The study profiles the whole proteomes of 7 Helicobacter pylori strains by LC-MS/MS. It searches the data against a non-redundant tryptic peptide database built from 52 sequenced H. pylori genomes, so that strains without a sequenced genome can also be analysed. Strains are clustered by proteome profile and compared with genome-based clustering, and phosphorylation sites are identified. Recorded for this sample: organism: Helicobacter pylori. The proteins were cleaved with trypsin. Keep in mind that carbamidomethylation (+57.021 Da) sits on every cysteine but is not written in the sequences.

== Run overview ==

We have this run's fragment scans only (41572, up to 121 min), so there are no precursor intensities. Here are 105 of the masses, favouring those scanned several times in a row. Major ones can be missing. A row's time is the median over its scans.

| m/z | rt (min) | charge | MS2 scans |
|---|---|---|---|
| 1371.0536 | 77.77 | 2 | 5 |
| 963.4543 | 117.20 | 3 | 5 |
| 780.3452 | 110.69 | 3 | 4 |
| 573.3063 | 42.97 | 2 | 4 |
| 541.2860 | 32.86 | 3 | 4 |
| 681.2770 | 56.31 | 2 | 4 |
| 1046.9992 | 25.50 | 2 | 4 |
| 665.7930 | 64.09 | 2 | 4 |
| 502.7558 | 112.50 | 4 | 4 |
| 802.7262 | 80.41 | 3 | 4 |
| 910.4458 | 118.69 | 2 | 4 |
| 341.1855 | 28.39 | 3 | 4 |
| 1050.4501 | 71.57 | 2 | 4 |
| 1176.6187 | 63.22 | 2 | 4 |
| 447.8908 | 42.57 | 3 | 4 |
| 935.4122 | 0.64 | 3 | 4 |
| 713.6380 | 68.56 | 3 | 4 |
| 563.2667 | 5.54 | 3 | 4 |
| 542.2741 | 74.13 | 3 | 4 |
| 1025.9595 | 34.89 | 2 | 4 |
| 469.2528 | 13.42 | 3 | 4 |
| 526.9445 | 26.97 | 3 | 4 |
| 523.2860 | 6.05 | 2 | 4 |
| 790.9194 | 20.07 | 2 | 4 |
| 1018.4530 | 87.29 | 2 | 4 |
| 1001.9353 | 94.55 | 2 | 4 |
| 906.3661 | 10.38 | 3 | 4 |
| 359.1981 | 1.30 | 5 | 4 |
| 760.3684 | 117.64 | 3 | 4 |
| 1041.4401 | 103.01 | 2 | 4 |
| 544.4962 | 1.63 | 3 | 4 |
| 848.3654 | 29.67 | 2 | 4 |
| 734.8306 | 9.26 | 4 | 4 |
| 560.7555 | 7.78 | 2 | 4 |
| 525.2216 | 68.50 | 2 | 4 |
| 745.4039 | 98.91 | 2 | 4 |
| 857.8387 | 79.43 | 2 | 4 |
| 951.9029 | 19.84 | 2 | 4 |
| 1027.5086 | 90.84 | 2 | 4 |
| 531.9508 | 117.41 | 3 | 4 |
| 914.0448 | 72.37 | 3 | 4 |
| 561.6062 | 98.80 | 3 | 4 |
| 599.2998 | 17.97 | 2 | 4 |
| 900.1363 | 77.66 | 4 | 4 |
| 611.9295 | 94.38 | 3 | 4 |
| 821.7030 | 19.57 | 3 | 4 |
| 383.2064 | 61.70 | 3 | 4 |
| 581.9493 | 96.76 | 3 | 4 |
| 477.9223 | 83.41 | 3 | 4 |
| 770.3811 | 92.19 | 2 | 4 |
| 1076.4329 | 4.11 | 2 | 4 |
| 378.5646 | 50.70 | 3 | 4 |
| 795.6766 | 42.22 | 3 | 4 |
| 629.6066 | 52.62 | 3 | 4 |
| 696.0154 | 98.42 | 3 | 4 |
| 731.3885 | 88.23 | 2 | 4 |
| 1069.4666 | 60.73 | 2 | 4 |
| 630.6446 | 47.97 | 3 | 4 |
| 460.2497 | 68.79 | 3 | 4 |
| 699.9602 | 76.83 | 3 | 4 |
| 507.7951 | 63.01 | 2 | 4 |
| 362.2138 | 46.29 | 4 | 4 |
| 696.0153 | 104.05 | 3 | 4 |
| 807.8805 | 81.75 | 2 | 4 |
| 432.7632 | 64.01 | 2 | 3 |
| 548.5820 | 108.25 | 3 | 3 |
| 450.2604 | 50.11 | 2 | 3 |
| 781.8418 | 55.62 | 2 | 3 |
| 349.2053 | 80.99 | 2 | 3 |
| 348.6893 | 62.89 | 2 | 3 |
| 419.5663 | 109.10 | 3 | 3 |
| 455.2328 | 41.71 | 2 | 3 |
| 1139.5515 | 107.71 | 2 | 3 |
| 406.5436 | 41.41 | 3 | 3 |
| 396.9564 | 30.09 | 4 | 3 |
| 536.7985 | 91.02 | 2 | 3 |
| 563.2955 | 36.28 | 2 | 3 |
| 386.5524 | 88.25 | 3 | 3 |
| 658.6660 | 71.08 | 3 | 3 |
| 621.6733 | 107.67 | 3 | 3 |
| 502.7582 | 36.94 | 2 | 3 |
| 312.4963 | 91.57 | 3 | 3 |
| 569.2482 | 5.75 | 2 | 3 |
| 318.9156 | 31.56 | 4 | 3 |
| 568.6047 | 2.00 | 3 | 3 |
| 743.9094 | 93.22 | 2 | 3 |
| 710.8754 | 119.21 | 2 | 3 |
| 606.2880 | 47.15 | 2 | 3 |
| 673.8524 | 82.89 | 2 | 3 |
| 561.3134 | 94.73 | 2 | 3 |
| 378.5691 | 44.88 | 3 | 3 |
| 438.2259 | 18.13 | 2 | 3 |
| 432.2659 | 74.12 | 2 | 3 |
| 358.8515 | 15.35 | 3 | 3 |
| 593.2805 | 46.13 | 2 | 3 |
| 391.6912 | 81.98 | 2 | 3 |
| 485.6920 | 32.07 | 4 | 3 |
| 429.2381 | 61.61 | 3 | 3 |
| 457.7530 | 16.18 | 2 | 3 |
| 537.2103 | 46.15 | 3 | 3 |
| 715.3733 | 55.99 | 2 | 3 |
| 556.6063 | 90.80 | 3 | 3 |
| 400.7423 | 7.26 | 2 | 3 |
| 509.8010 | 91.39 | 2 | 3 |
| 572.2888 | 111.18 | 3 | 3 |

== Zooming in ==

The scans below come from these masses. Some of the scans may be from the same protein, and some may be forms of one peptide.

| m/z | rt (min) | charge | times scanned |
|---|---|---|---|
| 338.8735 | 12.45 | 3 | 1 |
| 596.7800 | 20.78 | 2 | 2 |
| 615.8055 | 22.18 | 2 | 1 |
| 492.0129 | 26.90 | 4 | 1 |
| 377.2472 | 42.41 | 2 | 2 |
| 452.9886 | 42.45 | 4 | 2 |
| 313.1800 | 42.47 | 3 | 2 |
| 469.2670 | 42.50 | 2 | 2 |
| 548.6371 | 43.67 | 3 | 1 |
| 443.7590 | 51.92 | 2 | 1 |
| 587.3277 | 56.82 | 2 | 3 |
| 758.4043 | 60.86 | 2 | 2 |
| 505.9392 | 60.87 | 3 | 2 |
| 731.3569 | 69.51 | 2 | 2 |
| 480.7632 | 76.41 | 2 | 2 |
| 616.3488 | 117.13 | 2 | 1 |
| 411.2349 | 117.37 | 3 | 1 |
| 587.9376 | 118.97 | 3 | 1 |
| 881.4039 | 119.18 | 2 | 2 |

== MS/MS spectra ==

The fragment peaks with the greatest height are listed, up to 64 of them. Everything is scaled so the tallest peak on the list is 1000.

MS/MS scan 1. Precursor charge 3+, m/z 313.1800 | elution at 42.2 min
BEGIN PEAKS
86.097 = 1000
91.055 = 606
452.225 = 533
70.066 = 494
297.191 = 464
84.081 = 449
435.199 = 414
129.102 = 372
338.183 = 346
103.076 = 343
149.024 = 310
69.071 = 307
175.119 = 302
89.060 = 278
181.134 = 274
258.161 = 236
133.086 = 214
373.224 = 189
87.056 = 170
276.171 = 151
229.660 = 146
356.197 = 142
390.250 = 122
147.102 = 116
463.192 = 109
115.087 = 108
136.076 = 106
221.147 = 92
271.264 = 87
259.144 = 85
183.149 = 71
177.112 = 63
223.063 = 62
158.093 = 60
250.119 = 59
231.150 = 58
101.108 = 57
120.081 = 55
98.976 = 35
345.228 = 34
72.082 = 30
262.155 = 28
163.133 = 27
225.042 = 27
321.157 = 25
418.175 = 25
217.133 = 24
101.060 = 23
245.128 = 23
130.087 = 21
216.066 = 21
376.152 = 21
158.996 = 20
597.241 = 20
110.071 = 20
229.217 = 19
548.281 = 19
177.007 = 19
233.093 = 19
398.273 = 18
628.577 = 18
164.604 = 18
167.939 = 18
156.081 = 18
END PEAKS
Labelled peaks:
70.066  imm P
84.081  imm K-NH3
86.097  imm L/I
87.056  imm N
101.108  a1
120.081  imm F
136.076  imm Y
158.093  y1-NH3
175.119  y1
217.133  int(FP-CO)
245.128  int(FP)
258.161  b2-H2O
259.144  b2-NH3
276.171  b2
321.157  y2-NH3
338.183  y2
345.228  a3
356.197  b3-NH3
373.224  b3
435.199  y3-NH3
452.225  y3
548.281  y4-NH3
Candidate: KFPINYR
Probability: 0.99
From: Fumarate reductase cytochrome b subunit (frdC, O06912)

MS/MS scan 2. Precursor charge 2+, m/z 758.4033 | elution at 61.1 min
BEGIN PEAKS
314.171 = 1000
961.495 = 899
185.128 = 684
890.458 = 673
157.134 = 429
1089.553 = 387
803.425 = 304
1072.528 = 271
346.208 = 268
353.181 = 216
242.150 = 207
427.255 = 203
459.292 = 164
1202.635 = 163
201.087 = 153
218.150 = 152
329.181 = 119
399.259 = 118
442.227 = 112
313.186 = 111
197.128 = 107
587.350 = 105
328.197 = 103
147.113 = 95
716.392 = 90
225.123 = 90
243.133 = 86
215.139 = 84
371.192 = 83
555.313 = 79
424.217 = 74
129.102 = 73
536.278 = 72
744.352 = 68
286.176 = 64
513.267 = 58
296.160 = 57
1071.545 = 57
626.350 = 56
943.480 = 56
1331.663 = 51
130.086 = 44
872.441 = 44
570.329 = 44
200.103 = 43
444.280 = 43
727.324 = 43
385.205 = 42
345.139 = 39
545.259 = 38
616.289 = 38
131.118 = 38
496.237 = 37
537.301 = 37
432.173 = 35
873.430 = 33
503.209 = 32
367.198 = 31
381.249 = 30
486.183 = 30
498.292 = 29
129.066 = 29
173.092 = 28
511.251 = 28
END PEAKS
Labelled peaks:
129.102  y1-H2O
130.086  y1-NH3
147.113  y1
157.134  a2
173.092  int(AE-CO)
185.128  b2
200.103  int(QA)
201.087  int(AE)
215.139  int(EL-CO)
218.150  y2
225.123  int(EL-H2O)
242.150  int(LQ)
243.133  int(EL)
286.176  a3
296.160  b3-H2O
313.186  int(LQA)
314.171  b3
328.197  y3-H2O
329.181  y3-NH3
345.139  int(SEQ)
346.208  y3
353.181  int(ELQ-H2O)
371.192  int(ELQ)
399.259  a4
427.255  b4
432.173  int(SSEQ)
442.227  int(AELQ)
459.292  y4
536.278  y10-H2O(2+)
537.301  b5-H2O
555.313  b5
570.329  y5-NH3
587.350  y5
626.350  b6
716.392  y6
803.425  y7
872.441  y8-H2O
873.430  y8-NH3
890.458  y8
943.480  y9-H2O
961.495  y9
1071.545  y10-H2O
1072.528  y10-NH3
1089.553  y10
1202.635  y11
Candidate: LAELQASSEQIQAK
Probability: 0.99
From: Lipase (B0X69_02455, A0A4Y4X1Q0)

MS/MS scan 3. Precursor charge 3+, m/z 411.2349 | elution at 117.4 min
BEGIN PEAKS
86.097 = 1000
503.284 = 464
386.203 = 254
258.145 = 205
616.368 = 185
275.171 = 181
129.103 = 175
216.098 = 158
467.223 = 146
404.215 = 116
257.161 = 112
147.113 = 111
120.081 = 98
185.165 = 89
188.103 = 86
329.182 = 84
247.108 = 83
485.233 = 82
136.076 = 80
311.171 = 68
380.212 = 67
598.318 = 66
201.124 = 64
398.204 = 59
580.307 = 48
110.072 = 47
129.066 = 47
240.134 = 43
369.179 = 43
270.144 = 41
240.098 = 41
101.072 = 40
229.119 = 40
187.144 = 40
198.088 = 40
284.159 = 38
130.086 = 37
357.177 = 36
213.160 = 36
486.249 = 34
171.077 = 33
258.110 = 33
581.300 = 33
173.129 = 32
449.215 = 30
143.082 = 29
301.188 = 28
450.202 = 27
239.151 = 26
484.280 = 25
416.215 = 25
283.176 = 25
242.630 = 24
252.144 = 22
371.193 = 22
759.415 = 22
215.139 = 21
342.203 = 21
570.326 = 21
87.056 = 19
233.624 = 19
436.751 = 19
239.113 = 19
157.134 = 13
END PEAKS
Labelled peaks:
86.097  imm L/I
87.056  a1
101.072  imm Q
129.103  y1-H2O
130.086  y1-NH3
147.113  y1
173.129  int(LS-CO)
185.165  int(IV-CO)
187.144  int(TL-CO)
188.103  a2
198.088  b2-H2O
201.124  int(LS)
213.160  int(IV)
215.139  int(TL)
216.098  b2
229.119  int(VE)
240.098  int(EQ-H2O)
252.144  y4(2+)
257.161  y2-H2O
258.110  int(EQ)
258.145  y2-NH3
275.171  y2
301.188  a3
311.171  b3-H2O
329.182  b3
342.203  int(IVE)
357.177  int(VEQ)
386.203  y3-H2O
398.204  b4-H2O
404.215  y3
416.215  b4
485.233  b5-H2O
503.284  y4
598.318  b6-H2O
616.368  y5
Candidate: NTLSSIIVEQK
Probability: 0.99
From: Lipase (B0X69_02455, A0A4Y4X1Q0)

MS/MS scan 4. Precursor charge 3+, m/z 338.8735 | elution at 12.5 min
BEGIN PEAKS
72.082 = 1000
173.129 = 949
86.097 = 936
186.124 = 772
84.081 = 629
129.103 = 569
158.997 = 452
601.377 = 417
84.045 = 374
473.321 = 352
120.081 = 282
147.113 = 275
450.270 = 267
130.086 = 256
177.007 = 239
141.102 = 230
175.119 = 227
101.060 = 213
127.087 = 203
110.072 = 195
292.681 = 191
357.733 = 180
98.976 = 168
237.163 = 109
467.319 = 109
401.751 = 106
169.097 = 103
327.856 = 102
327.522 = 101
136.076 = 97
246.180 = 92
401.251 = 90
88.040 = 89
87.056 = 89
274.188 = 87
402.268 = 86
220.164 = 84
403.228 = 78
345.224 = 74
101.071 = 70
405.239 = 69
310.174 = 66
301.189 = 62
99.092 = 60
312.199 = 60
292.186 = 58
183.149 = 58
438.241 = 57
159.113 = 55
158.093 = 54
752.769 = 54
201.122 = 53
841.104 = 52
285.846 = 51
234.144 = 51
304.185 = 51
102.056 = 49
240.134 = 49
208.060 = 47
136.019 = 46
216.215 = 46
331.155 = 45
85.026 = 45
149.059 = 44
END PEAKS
Labelled peaks:
72.082  imm V
84.045  imm Q-NH3
84.081  imm K-NH3
86.097  imm L/I
87.056  a1
101.071  imm Q
129.103  y1-H2O
130.086  y1-NH3
147.113  y1
186.124  a2
237.163  y4(2+)
292.681  y5-NH3(2+)
301.189  y5(2+)
357.733  y6(2+)
401.251  y7(2+)
473.321  y4
601.377  y5
Candidate: NVSIQGLRK
Probability: 0.99
From: Fumarate reductase cytochrome b subunit (frdC, O06912)

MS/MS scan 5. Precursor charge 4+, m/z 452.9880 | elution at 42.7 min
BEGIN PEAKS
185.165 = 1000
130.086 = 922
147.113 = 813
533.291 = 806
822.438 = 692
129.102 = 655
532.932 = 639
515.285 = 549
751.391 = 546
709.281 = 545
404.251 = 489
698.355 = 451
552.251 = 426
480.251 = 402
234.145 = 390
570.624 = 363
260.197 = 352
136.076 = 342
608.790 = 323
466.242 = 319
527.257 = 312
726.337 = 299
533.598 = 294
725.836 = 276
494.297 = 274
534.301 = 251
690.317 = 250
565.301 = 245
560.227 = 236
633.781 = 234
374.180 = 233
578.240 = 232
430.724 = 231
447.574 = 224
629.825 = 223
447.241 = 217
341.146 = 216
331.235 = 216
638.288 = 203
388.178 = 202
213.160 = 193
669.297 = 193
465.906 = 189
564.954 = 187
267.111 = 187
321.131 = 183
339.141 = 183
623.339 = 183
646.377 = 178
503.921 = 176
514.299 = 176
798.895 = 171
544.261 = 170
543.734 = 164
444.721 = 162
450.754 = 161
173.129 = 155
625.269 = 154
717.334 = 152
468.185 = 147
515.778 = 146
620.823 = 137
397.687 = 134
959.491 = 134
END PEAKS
Labelled peaks:
129.102  y1-H2O
130.086  y1-NH3
136.076  imm Y
147.113  y1
185.165  a2
213.160  b2
260.197  y2
267.111  int(HE)
321.131  int(SNH-H2O)
331.235  y3
339.141  int(SNH)
465.906  y12(3+)
466.242  y12(3+) iso1
468.185  int(SNHE)
480.251  y8(2+)
494.297  y4
503.921  y13(3+)
532.932  y14(3+)
565.301  y10(2+)
570.624  y15(3+)
620.823  y11-H2O(2+)
623.339  y5
629.825  y11(2+)
698.355  y12(2+)
751.391  y6
798.895  y14(2+)
822.438  y7
959.491  y8
Candidate: VLSNHEGLHAQEYAIK
Probability: 0.99
From: Lipase (B0X69_02455, A0A4Y4X1Q0)

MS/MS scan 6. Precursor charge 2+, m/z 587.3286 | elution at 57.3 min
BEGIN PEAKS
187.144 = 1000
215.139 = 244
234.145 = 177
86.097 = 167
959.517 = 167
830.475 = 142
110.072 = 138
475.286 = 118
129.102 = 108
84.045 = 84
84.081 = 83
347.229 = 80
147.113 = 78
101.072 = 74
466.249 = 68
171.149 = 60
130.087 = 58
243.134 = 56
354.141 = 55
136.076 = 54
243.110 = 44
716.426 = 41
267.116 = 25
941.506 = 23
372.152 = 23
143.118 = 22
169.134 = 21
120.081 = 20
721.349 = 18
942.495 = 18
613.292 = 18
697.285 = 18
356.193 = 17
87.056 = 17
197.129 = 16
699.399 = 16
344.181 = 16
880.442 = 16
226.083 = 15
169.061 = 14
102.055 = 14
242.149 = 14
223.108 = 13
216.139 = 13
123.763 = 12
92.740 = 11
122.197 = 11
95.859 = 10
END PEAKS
Labelled peaks:
84.045  imm E-H2O
84.081  imm K-NH3
86.097  imm L/I
87.056  imm N
101.072  imm Q
102.055  imm E
129.102  y1-H2O
130.087  y1-NH3
147.113  y1
187.144  a2
197.129  b2-H2O
215.139  b2
234.145  y2
242.149  int(QI)
243.110  int(NQ)
243.134  int(LE)
344.181  b3
347.229  y3
354.141  int(ENQ-H2O)
356.193  int(NQI)
372.152  int(ENQ)
475.286  y4
699.399  y6-NH3
716.426  y6
830.475  y7
941.506  y8-H2O
942.495  y8-NH3
959.517  y8
Candidate: TLENQIQISK
Probability: 0.99
From: a variant or close relative of Lipase (B0X69_02455, A0A4Y4X1Q0)

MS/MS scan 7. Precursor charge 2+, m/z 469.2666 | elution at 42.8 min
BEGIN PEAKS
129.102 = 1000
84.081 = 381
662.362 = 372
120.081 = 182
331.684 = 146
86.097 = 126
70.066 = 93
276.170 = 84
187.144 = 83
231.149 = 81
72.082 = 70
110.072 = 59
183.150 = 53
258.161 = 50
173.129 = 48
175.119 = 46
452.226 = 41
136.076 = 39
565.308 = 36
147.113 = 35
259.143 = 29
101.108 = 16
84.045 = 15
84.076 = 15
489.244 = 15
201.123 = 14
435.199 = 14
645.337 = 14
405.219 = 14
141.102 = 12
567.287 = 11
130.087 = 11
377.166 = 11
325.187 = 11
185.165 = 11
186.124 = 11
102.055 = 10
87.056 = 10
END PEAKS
Same neutral mass as scan 1, in a different charge state. Recurring here: that scan's b2, y1 and y3.
Labelled peaks:
70.066  imm P
84.081  imm K-NH3
86.097  imm L/I
87.056  imm N
101.108  a1
120.081  imm F
136.076  imm Y
175.119  y1
258.161  b2-H2O
259.143  b2-NH3
276.170  b2
325.187  int(PIN)
331.684  y5(2+)
405.219  y6(2+)
435.199  y3-NH3
452.226  y3
565.308  y4
645.337  y5-NH3
662.362  y5
Candidate: KFPINYR
Probability: 0.99
From: Fumarate reductase cytochrome b subunit (frdC, O06912)

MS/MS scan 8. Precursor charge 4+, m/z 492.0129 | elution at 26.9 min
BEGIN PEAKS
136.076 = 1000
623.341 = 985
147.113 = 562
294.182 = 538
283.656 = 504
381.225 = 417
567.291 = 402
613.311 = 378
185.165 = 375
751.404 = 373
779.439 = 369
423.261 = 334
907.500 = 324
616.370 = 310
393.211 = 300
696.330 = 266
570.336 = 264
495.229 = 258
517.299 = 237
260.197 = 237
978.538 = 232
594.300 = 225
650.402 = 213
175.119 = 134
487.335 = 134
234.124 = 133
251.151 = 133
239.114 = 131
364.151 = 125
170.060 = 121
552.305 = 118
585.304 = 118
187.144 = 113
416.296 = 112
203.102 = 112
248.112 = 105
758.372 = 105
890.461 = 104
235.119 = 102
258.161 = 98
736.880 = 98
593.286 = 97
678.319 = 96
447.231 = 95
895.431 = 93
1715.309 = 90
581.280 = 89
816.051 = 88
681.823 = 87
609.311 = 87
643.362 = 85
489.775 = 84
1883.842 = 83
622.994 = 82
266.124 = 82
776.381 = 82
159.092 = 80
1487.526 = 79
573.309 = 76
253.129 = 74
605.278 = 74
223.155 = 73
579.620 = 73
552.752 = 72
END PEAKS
Relative to scan 5, the neutral mass is about 156.10 Da heavier. Shifted by that mass: scan 5's y2 to 416.296 (y3 here), y3 to 487.335 (y4 here), y4 to 650.402 (y5 here), y5 to 779.439 (y6 here), y6 to 907.500 (y7 here).
Labelled peaks:
136.076  imm Y
175.119  y1
185.165  a2
364.151  int(EYA)
381.225  y6-H2O(2+)
416.296  y3
487.335  y4
489.775  y8(2+)
643.362  y11(2+)
650.402  y5
779.439  y6
890.461  y7-NH3
907.500  y7
978.538  y8
Candidate: VLSNHEGLHAQEYAIKR
Probability: 0.99
From: Lipase (B0X69_02455, A0A4Y4X1Q0)

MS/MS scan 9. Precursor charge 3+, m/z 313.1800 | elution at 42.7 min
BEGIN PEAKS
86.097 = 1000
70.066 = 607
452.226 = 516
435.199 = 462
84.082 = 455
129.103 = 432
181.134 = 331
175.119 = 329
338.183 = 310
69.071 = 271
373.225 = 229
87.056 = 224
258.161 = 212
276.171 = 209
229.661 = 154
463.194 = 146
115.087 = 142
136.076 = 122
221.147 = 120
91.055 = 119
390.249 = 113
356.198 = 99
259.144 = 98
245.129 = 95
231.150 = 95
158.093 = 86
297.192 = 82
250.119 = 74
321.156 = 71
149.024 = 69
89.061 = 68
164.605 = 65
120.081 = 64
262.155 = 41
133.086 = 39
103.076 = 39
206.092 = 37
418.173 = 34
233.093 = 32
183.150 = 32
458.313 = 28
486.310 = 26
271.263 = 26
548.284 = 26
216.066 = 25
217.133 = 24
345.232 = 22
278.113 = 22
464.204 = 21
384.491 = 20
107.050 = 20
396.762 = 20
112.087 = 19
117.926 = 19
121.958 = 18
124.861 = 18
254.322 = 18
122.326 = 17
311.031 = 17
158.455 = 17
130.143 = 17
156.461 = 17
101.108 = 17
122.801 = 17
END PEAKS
The same precursor as scan 1. Recurring here: scan 1's b2, b3, y1, y2 and y3.
Labelled peaks:
70.066  imm P
84.082  imm K-NH3
86.097  imm L/I
87.056  imm N
101.108  a1
112.087  imm R-NH3
120.081  imm F
136.076  imm Y
158.093  y1-NH3
175.119  y1
217.133  int(FP-CO)
245.129  int(FP)
250.119  int(NY-CO)
258.161  b2-H2O
259.144  b2-NH3
276.171  b2
278.113  int(NY)
321.156  y2-NH3
338.183  y2
345.232  a3
356.198  b3-NH3
373.225  b3
435.199  y3-NH3
452.226  y3
458.313  a4
486.310  b4
548.284  y4-NH3
Candidate: KFPINYR
Probability: 0.99
From: Fumarate reductase cytochrome b subunit (frdC, O06912)

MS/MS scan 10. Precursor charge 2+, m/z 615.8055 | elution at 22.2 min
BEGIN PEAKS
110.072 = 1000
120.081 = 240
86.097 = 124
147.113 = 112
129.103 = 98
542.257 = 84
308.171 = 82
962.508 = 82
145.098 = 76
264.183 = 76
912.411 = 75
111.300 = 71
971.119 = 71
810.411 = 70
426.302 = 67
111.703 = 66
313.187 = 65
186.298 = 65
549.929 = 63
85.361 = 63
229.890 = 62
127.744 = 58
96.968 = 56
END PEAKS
Labelled peaks: no assignments
Candidate: unassigned

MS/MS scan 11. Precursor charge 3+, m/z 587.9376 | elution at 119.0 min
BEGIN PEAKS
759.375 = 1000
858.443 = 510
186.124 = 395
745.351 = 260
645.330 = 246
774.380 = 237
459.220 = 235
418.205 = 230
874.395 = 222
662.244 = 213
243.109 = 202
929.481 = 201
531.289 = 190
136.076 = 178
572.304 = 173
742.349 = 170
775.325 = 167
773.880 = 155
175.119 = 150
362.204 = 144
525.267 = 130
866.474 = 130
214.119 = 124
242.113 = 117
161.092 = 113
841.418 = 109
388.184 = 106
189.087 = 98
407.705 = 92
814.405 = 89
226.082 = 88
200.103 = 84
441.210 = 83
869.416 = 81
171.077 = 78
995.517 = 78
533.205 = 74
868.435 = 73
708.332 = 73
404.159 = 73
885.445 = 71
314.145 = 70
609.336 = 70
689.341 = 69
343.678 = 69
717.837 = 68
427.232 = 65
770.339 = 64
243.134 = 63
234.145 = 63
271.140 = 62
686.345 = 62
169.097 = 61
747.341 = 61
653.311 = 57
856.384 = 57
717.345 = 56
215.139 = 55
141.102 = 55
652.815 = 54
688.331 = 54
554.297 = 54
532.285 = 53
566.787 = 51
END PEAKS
Labelled peaks:
136.076  imm Y
234.145  y2
362.204  y4
404.159  b3
525.267  y5
533.205  b4
662.244  b5
688.331  y6
745.351  y7
775.325  b6
856.384  y8-H2O
874.395  y8
Candidate: M(ox)QQEEIIEGYYGASK
Probability: 0.99
From: Fumarate reductase cytochrome b subunit (frdC, O06912)

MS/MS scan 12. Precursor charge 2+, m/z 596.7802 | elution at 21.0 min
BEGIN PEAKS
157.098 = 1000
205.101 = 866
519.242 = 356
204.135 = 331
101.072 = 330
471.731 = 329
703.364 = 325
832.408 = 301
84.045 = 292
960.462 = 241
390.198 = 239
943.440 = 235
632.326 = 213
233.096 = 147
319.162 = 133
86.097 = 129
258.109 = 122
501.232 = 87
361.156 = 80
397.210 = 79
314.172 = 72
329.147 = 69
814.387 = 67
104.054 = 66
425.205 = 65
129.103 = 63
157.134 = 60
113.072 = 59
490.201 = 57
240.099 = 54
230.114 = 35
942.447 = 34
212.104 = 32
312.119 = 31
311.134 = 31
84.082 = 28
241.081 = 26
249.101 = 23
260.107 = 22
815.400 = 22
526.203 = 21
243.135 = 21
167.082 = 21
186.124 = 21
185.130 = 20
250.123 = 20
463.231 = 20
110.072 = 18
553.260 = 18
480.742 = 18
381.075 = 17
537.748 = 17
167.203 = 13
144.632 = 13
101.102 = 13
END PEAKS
Labelled peaks:
84.045  imm E-H2O
84.082  imm K-NH3
86.097  imm L/I
101.072  imm Q
104.054  imm M
129.103  y1-H2O
157.134  int(AI-CO)
185.130  int(AI)
186.124  y2-H2O
204.135  y2
205.101  a2
230.114  int(QE-CO)
233.096  b2
240.099  int(QE-H2O)
243.135  int(IE)
258.109  int(QE)
260.107  int(MQ)
311.134  int(QEA-H2O)
314.172  int(EAI)
319.162  y3
329.147  int(QEA)
361.156  b3
390.198  y4
471.731  y9-H2O(2+)
480.742  y9(2+)
490.201  b4
501.232  y5-H2O
519.242  y5
537.748  y10-NH3(2+)
632.326  y6
703.364  y7
832.408  y8
942.447  y9-H2O
943.440  y9-NH3
960.462  y9
Candidate: TMQEAIEADGK
Probability: 0.99
From: Fumarate reductase cytochrome b subunit (frdC, O06912)

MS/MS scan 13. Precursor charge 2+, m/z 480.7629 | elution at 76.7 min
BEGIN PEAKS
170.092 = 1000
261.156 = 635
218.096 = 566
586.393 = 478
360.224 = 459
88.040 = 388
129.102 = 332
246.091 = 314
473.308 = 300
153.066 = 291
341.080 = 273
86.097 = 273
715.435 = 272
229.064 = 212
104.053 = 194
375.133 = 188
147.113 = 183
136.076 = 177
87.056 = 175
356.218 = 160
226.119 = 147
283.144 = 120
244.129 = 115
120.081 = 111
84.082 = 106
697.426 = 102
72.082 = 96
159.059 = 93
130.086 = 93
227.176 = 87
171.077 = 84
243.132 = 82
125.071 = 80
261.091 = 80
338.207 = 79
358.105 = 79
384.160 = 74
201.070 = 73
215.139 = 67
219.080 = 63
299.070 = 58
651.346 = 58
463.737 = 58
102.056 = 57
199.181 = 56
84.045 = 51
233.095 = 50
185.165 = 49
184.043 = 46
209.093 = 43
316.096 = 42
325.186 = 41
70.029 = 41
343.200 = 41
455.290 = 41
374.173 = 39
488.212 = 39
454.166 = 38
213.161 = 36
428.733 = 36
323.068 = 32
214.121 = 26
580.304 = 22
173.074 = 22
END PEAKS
Labelled peaks:
72.082  imm V
84.045  imm E-H2O
84.082  imm K-NH3
86.097  imm L/I
87.056  a1
102.056  imm E
104.053  imm M
129.102  y1-H2O
130.086  y1-NH3
147.113  y1
185.165  int(LV-CO)
199.181  int(LL-CO)
213.161  int(LV)
215.139  int(EL-CO)
218.096  a2
227.176  int(LL)
229.064  b2-NH3
233.095  int(ME-CO)
243.132  int(EL)
244.129  y2-NH3
246.091  b2
261.091  int(ME)
261.156  y2
338.207  int(ELL-H2O)
343.200  y3-NH3
356.218  int(ELL)
358.105  b3-NH3
360.224  y3
374.173  int(MEL)
375.133  b3
473.308  y4
488.212  b4
586.393  y5
697.426  y6-H2O
715.435  y6
Candidate: NMELLVNK
Probability: 0.99
From: Lipase (B0X69_02455, A0A4Y4X1Q0)

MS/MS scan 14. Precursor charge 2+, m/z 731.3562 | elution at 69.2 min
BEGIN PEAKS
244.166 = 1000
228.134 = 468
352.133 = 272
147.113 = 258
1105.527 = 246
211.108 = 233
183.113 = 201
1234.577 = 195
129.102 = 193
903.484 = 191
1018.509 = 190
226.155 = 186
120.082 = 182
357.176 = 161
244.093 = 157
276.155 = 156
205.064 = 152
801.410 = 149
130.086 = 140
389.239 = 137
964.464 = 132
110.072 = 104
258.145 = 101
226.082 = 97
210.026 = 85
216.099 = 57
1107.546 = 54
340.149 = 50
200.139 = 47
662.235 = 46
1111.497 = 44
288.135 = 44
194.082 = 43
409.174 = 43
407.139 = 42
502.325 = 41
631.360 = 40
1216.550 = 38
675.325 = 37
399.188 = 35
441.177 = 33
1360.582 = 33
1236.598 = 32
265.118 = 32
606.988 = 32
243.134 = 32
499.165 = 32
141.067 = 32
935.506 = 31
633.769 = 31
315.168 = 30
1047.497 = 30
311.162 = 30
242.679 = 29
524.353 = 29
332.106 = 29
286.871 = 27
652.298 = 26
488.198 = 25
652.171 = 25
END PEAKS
Labelled peaks:
129.102  y1-H2O
130.086  y1-NH3
147.113  y1
200.139  a2
211.108  b2-NH3
216.099  int(TN)
226.082  int(NE-H2O)
228.134  b2
243.134  int(EL)
244.093  int(NE)
258.145  y2-H2O
276.155  y2
332.106  int(ESD)
340.149  b3-NH3
357.176  b3
389.239  y3
502.325  y4
631.360  y5
903.484  y8
1018.509  y9
1105.527  y10
1234.577  y11
Candidate: LNESDGTNELLEK
Probability: 0.99
From: DNA protecting protein DprA (BIZ48_01075, A0A1Q9JBC2)
Further peaks fit a co-eluting peptide: M(ox)GFM(ox)YSQGDAVPK (2+), giving b2 205.064, y2 244.166, b3 352.133, b4 499.165, b5 662.235, y8 801.410

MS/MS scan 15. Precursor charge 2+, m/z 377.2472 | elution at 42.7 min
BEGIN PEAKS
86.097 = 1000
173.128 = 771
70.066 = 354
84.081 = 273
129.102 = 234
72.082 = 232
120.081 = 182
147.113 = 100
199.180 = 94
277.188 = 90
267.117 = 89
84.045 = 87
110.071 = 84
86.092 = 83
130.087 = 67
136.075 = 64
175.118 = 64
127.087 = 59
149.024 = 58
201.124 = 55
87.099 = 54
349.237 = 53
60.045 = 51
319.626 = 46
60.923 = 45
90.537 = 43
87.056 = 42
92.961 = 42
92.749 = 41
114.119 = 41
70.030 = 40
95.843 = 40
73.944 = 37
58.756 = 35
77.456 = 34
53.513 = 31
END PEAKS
Labelled peaks: no assignments
Candidate: no confident match

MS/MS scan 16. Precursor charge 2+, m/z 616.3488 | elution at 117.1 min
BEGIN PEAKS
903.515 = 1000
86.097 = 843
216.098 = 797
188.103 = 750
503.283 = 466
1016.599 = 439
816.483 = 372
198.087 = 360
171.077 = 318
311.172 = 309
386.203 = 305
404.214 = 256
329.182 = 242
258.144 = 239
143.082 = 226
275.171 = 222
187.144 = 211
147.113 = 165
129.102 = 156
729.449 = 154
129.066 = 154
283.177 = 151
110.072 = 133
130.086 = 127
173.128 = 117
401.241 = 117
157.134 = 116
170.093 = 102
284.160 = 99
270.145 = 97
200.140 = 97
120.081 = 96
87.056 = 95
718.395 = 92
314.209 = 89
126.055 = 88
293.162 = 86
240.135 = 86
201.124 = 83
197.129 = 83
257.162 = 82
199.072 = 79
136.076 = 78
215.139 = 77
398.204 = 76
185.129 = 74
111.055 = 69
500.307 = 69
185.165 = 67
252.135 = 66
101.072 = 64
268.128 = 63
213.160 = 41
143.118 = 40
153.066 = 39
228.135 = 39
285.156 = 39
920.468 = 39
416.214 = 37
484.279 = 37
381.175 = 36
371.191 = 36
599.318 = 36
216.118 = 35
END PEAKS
The same neutral mass as scan 3, in a different charge state and at about the same time. The peaks in common include scan 3's b2, b3, b4, y1, y2, y3 and y4.
Labelled peaks:
86.097  imm L/I
87.056  a1
101.072  imm Q
129.102  y1-H2O
130.086  y1-NH3
147.113  y1
173.128  int(LS-CO)
185.165  int(IV-CO)
187.144  int(TL-CO)
188.103  a2
197.129  int(TL-H2O)
198.087  b2-H2O
199.072  b2-NH3
201.124  int(LS)
213.160  int(IV)
215.139  int(TL)
216.098  b2
257.162  y2-H2O
258.144  y2-NH3
275.171  y2
311.172  b3-H2O
314.209  int(SII)
329.182  b3
386.203  y3-H2O
398.204  b4-H2O
401.241  int(LSSI)
404.214  y3
416.214  b4
503.283  y4
729.449  y6
816.483  y7
903.515  y8
1016.599  y9
Candidate: NTLSSIIVEQK
Probability: 0.99
From: Lipase (B0X69_02455, A0A4Y4X1Q0)

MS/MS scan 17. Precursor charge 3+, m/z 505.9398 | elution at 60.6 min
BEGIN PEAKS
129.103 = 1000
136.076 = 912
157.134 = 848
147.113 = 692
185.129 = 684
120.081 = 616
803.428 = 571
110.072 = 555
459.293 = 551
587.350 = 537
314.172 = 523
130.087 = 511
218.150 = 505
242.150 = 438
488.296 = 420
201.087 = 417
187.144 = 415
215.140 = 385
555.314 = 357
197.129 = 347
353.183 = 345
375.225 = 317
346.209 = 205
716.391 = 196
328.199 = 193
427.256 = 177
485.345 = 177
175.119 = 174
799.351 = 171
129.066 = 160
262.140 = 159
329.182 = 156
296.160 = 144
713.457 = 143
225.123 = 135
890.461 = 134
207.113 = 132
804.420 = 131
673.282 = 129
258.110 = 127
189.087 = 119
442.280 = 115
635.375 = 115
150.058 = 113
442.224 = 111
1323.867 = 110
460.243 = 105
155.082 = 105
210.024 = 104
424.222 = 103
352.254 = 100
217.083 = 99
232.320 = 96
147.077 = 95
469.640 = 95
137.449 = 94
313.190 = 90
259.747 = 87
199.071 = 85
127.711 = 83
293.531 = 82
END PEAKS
The same neutral mass as scan 2, at another charge and at about the same time. The peaks in common include scan 2's y1, y2, y3, y4, y5, y6, y7 and y8.
Labelled peaks:
129.103  y1-H2O
130.087  y1-NH3
147.113  y1
157.134  a2
185.129  b2
189.087  int(SE-CO)
199.071  int(SE-H2O)
201.087  int(AE)
217.083  int(SE)
218.150  y2
242.150  int(LQ)
258.110  int(EQ)
296.160  b3-H2O
313.190  int(LQA)
314.172  b3
328.199  y3-H2O
329.182  y3-NH3
346.209  y3
427.256  b4
459.293  y4
555.314  b5
587.350  y5
716.391  y6
803.428  y7
890.461  y8
Candidate: LAELQASSEQIQAK
Probability: 0.99
From: Lipase (B0X69_02455, A0A4Y4X1Q0)

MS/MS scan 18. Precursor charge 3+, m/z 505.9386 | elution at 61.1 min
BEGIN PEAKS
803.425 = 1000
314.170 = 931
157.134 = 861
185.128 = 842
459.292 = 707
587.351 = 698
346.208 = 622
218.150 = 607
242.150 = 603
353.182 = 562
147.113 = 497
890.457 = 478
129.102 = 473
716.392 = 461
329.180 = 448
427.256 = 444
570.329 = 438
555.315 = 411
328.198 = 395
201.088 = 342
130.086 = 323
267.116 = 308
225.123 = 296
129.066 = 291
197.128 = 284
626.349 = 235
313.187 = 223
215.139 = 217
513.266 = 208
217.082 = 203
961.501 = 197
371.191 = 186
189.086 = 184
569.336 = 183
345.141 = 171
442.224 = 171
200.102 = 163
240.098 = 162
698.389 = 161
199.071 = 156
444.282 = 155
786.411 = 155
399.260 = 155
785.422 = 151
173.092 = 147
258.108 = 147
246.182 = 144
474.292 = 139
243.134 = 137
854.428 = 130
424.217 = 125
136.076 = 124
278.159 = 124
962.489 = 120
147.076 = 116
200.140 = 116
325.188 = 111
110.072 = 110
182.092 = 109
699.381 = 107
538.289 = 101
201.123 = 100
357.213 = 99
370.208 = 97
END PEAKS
The same neutral mass as scan 2, in a different charge state and at about the same time. Shared peaks include scan 2's y2, y3, y4, y5, y6, y7, y8 and y9.
Labelled peaks:
129.102  y1-H2O
130.086  y1-NH3
147.113  y1
157.134  a2
173.092  int(AE-CO)
185.128  b2
189.086  int(SE-CO)
199.071  int(SE-H2O)
200.102  int(QA)
200.140  y2-H2O
201.088  int(AE)
201.123  y2-NH3
215.139  int(EL-CO)
217.082  int(SE)
218.150  y2
225.123  int(EL-H2O)
240.098  int(EQ-H2O)
242.150  int(LQ)
243.134  int(EL)
258.108  int(EQ)
313.187  int(LQA)
314.170  b3
328.198  y3-H2O
329.180  y3-NH3
345.141  int(SEQ)
346.208  y3
353.182  int(ELQ-H2O)
370.208  int(QIQ)
371.191  int(ELQ)
399.260  a4
427.256  b4
459.292  y4
538.289  b5-NH3
555.315  b5
570.329  y5-NH3
587.351  y5
626.349  b6
698.389  y6-H2O
716.392  y6
785.422  y7-H2O
803.425  y7
890.457  y8
961.501  y9
Candidate: LAELQASSEQIQAK
Probability: 0.99
From: Lipase (B0X69_02455, A0A4Y4X1Q0)

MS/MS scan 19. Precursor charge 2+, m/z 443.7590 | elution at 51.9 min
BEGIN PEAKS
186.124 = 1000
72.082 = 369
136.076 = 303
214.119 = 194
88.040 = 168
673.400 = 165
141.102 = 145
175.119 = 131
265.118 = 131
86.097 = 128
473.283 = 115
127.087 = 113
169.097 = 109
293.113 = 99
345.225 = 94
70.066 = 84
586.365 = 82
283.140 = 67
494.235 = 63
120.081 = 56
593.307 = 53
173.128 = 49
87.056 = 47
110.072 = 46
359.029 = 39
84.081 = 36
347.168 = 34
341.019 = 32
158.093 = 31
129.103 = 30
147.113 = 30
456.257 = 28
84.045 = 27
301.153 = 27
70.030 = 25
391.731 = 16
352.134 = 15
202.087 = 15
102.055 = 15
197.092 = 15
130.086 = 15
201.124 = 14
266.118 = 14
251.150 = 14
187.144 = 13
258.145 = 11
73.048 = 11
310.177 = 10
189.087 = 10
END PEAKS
Labelled peaks:
72.082  imm V
84.045  imm Q-NH3
86.097  imm L/I
87.056  a1
158.093  y1-NH3
173.128  int(SI-CO)
175.119  y1
186.124  a2
197.092  b2-NH3
201.124  int(SI)
214.119  b2
283.140  b3-H2O
301.153  b3
345.225  y3
456.257  y4-NH3
473.283  y4
586.365  y5
673.400  y6
Candidate: NVSIQGLR
Probability: 0.99
From: Fumarate reductase cytochrome b subunit (frdC, O06912)

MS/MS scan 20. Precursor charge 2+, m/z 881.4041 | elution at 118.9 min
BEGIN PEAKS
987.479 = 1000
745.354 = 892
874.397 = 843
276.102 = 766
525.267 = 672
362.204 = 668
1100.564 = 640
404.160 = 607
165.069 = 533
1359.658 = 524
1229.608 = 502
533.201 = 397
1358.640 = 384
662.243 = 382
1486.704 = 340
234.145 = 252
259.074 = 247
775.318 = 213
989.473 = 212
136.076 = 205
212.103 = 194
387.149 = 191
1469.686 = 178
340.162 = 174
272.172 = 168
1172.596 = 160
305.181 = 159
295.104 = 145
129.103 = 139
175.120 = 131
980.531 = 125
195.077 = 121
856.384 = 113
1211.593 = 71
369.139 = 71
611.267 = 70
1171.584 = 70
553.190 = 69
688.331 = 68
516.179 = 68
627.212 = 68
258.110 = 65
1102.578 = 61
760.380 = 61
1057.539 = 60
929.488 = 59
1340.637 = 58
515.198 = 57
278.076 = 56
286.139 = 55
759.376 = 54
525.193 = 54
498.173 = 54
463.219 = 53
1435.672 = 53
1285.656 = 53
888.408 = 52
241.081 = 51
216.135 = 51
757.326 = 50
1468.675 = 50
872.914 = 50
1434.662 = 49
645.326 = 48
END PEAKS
Same neutral mass as scan 11, at another charge and at about the same time. Recurring here: that scan's b4, b5, y2, y4, y5, y6, y7 and y8.
Labelled peaks:
129.103  y1-H2O
136.076  imm Y
212.103  b2-CH4SO
216.135  y2-H2O
234.145  y2
258.110  int(QE)
259.074  b2-NH3
276.102  b2
305.181  y3
340.162  b3-CH4SO
362.204  y4
369.139  int(QEE-H2O)
387.149  int(QEE)
404.160  b3
463.219  int(IEGY)
515.198  b4-H2O
516.179  b4-NH3
525.267  y5
533.201  b4
662.243  b5
688.331  y6
745.354  y7
757.326  b6-H2O
856.384  y8-H2O
874.397  y8
888.408  b7
987.479  y9
1100.564  y10
1211.593  y11-H2O
1229.608  y11
1340.637  y12-H2O
1358.640  y12
1469.686  y13-NH3
1486.704  y13
Candidate: M(ox)QQEEIIEGYYGASK
Probability: 0.99
From: Fumarate reductase cytochrome b subunit (frdC, O06912)

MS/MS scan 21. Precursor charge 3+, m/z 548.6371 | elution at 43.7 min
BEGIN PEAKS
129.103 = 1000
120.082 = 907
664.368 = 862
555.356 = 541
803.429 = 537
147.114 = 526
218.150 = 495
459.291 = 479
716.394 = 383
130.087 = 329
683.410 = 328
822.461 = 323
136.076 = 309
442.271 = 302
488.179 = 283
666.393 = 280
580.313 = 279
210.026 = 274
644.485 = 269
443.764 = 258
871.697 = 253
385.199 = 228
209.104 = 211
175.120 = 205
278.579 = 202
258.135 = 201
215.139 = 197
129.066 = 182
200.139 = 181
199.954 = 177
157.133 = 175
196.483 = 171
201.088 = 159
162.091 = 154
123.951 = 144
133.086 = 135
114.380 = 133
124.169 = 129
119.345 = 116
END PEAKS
Compared with scan 17, this peptide measures about 128.09 Da heavier. Shared peaks include scan 17's y1, y2, y4, y6 and y7. Moved by the same mass: scan 17's b3 to 442.271 (b4 here), b4 to 555.356 (b5 here), b5 to 683.410 (b6 here).
Labelled peaks:
129.103  y1-H2O
130.087  y1-NH3
147.114  y1
200.139  y2-H2O
218.150  y2
442.271  b4
459.291  y4
555.356  b5
666.393  b6-NH3
683.410  b6
716.394  y6
803.429  y7
Candidate: KLAELQASSEQIQAK
Probability: 0.99
From: Lipase (B0X69_02455, A0A4Y4X1Q0)

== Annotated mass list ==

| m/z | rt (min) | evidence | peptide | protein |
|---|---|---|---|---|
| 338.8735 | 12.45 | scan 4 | NVSIQGLRK | frdC |
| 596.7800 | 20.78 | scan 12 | TMQEAIEADGK | frdC |
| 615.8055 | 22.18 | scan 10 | unknown | - |
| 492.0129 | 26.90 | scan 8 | VLSNHEGLHAQEYAIKR | Lipase (A0A4Y4X1Q0) |
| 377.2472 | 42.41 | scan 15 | unknown | - |
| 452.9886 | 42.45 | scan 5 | VLSNHEGLHAQEYAIK | Lipase (A0A4Y4X1Q0) |
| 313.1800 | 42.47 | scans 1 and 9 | KFPINYR | frdC |
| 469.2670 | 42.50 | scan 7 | KFPINYR | frdC |
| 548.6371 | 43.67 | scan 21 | KLAELQASSEQIQAK | Lipase (A0A4Y4X1Q0) |
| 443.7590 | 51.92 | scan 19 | NVSIQGLR | frdC |
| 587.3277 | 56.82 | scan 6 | TLENQIQISK | a variant or close relative of Lipase (A0A4Y4X1Q0) |
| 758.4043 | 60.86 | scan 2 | LAELQASSEQIQAK | Lipase (A0A4Y4X1Q0) |
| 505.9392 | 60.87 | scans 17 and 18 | LAELQASSEQIQAK | Lipase (A0A4Y4X1Q0) |
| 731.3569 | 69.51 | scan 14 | LNESDGTNELLEK | DNA protecting protein DprA (A0A1Q9JBC2) |
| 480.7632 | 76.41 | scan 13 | NMELLVNK | Lipase (A0A4Y4X1Q0) |
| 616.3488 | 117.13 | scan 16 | NTLSSIIVEQK | Lipase (A0A4Y4X1Q0) |
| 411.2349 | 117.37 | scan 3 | NTLSSIIVEQK | Lipase (A0A4Y4X1Q0) |
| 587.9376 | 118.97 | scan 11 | M(ox)QQEEIIEGYYGASK | frdC |
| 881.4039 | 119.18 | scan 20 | M(ox)QQEEIIEGYYGASK | frdC |

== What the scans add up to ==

- Scans 1, 4, 7, 9, 11, 12, 19 and 20: 5 peptides of Fumarate reductase cytochrome b subunit (frdC, O06912). These scans cover residues 1-15, 100-106, 199-207 and 241-251 of its 255 residues.
- Scans 2, 3, 5, 6, 8, 13, 16, 17, 18 and 21: 7 peptides of Lipase (B0X69_02455, A0A4Y4X1Q0) or of its close relatives.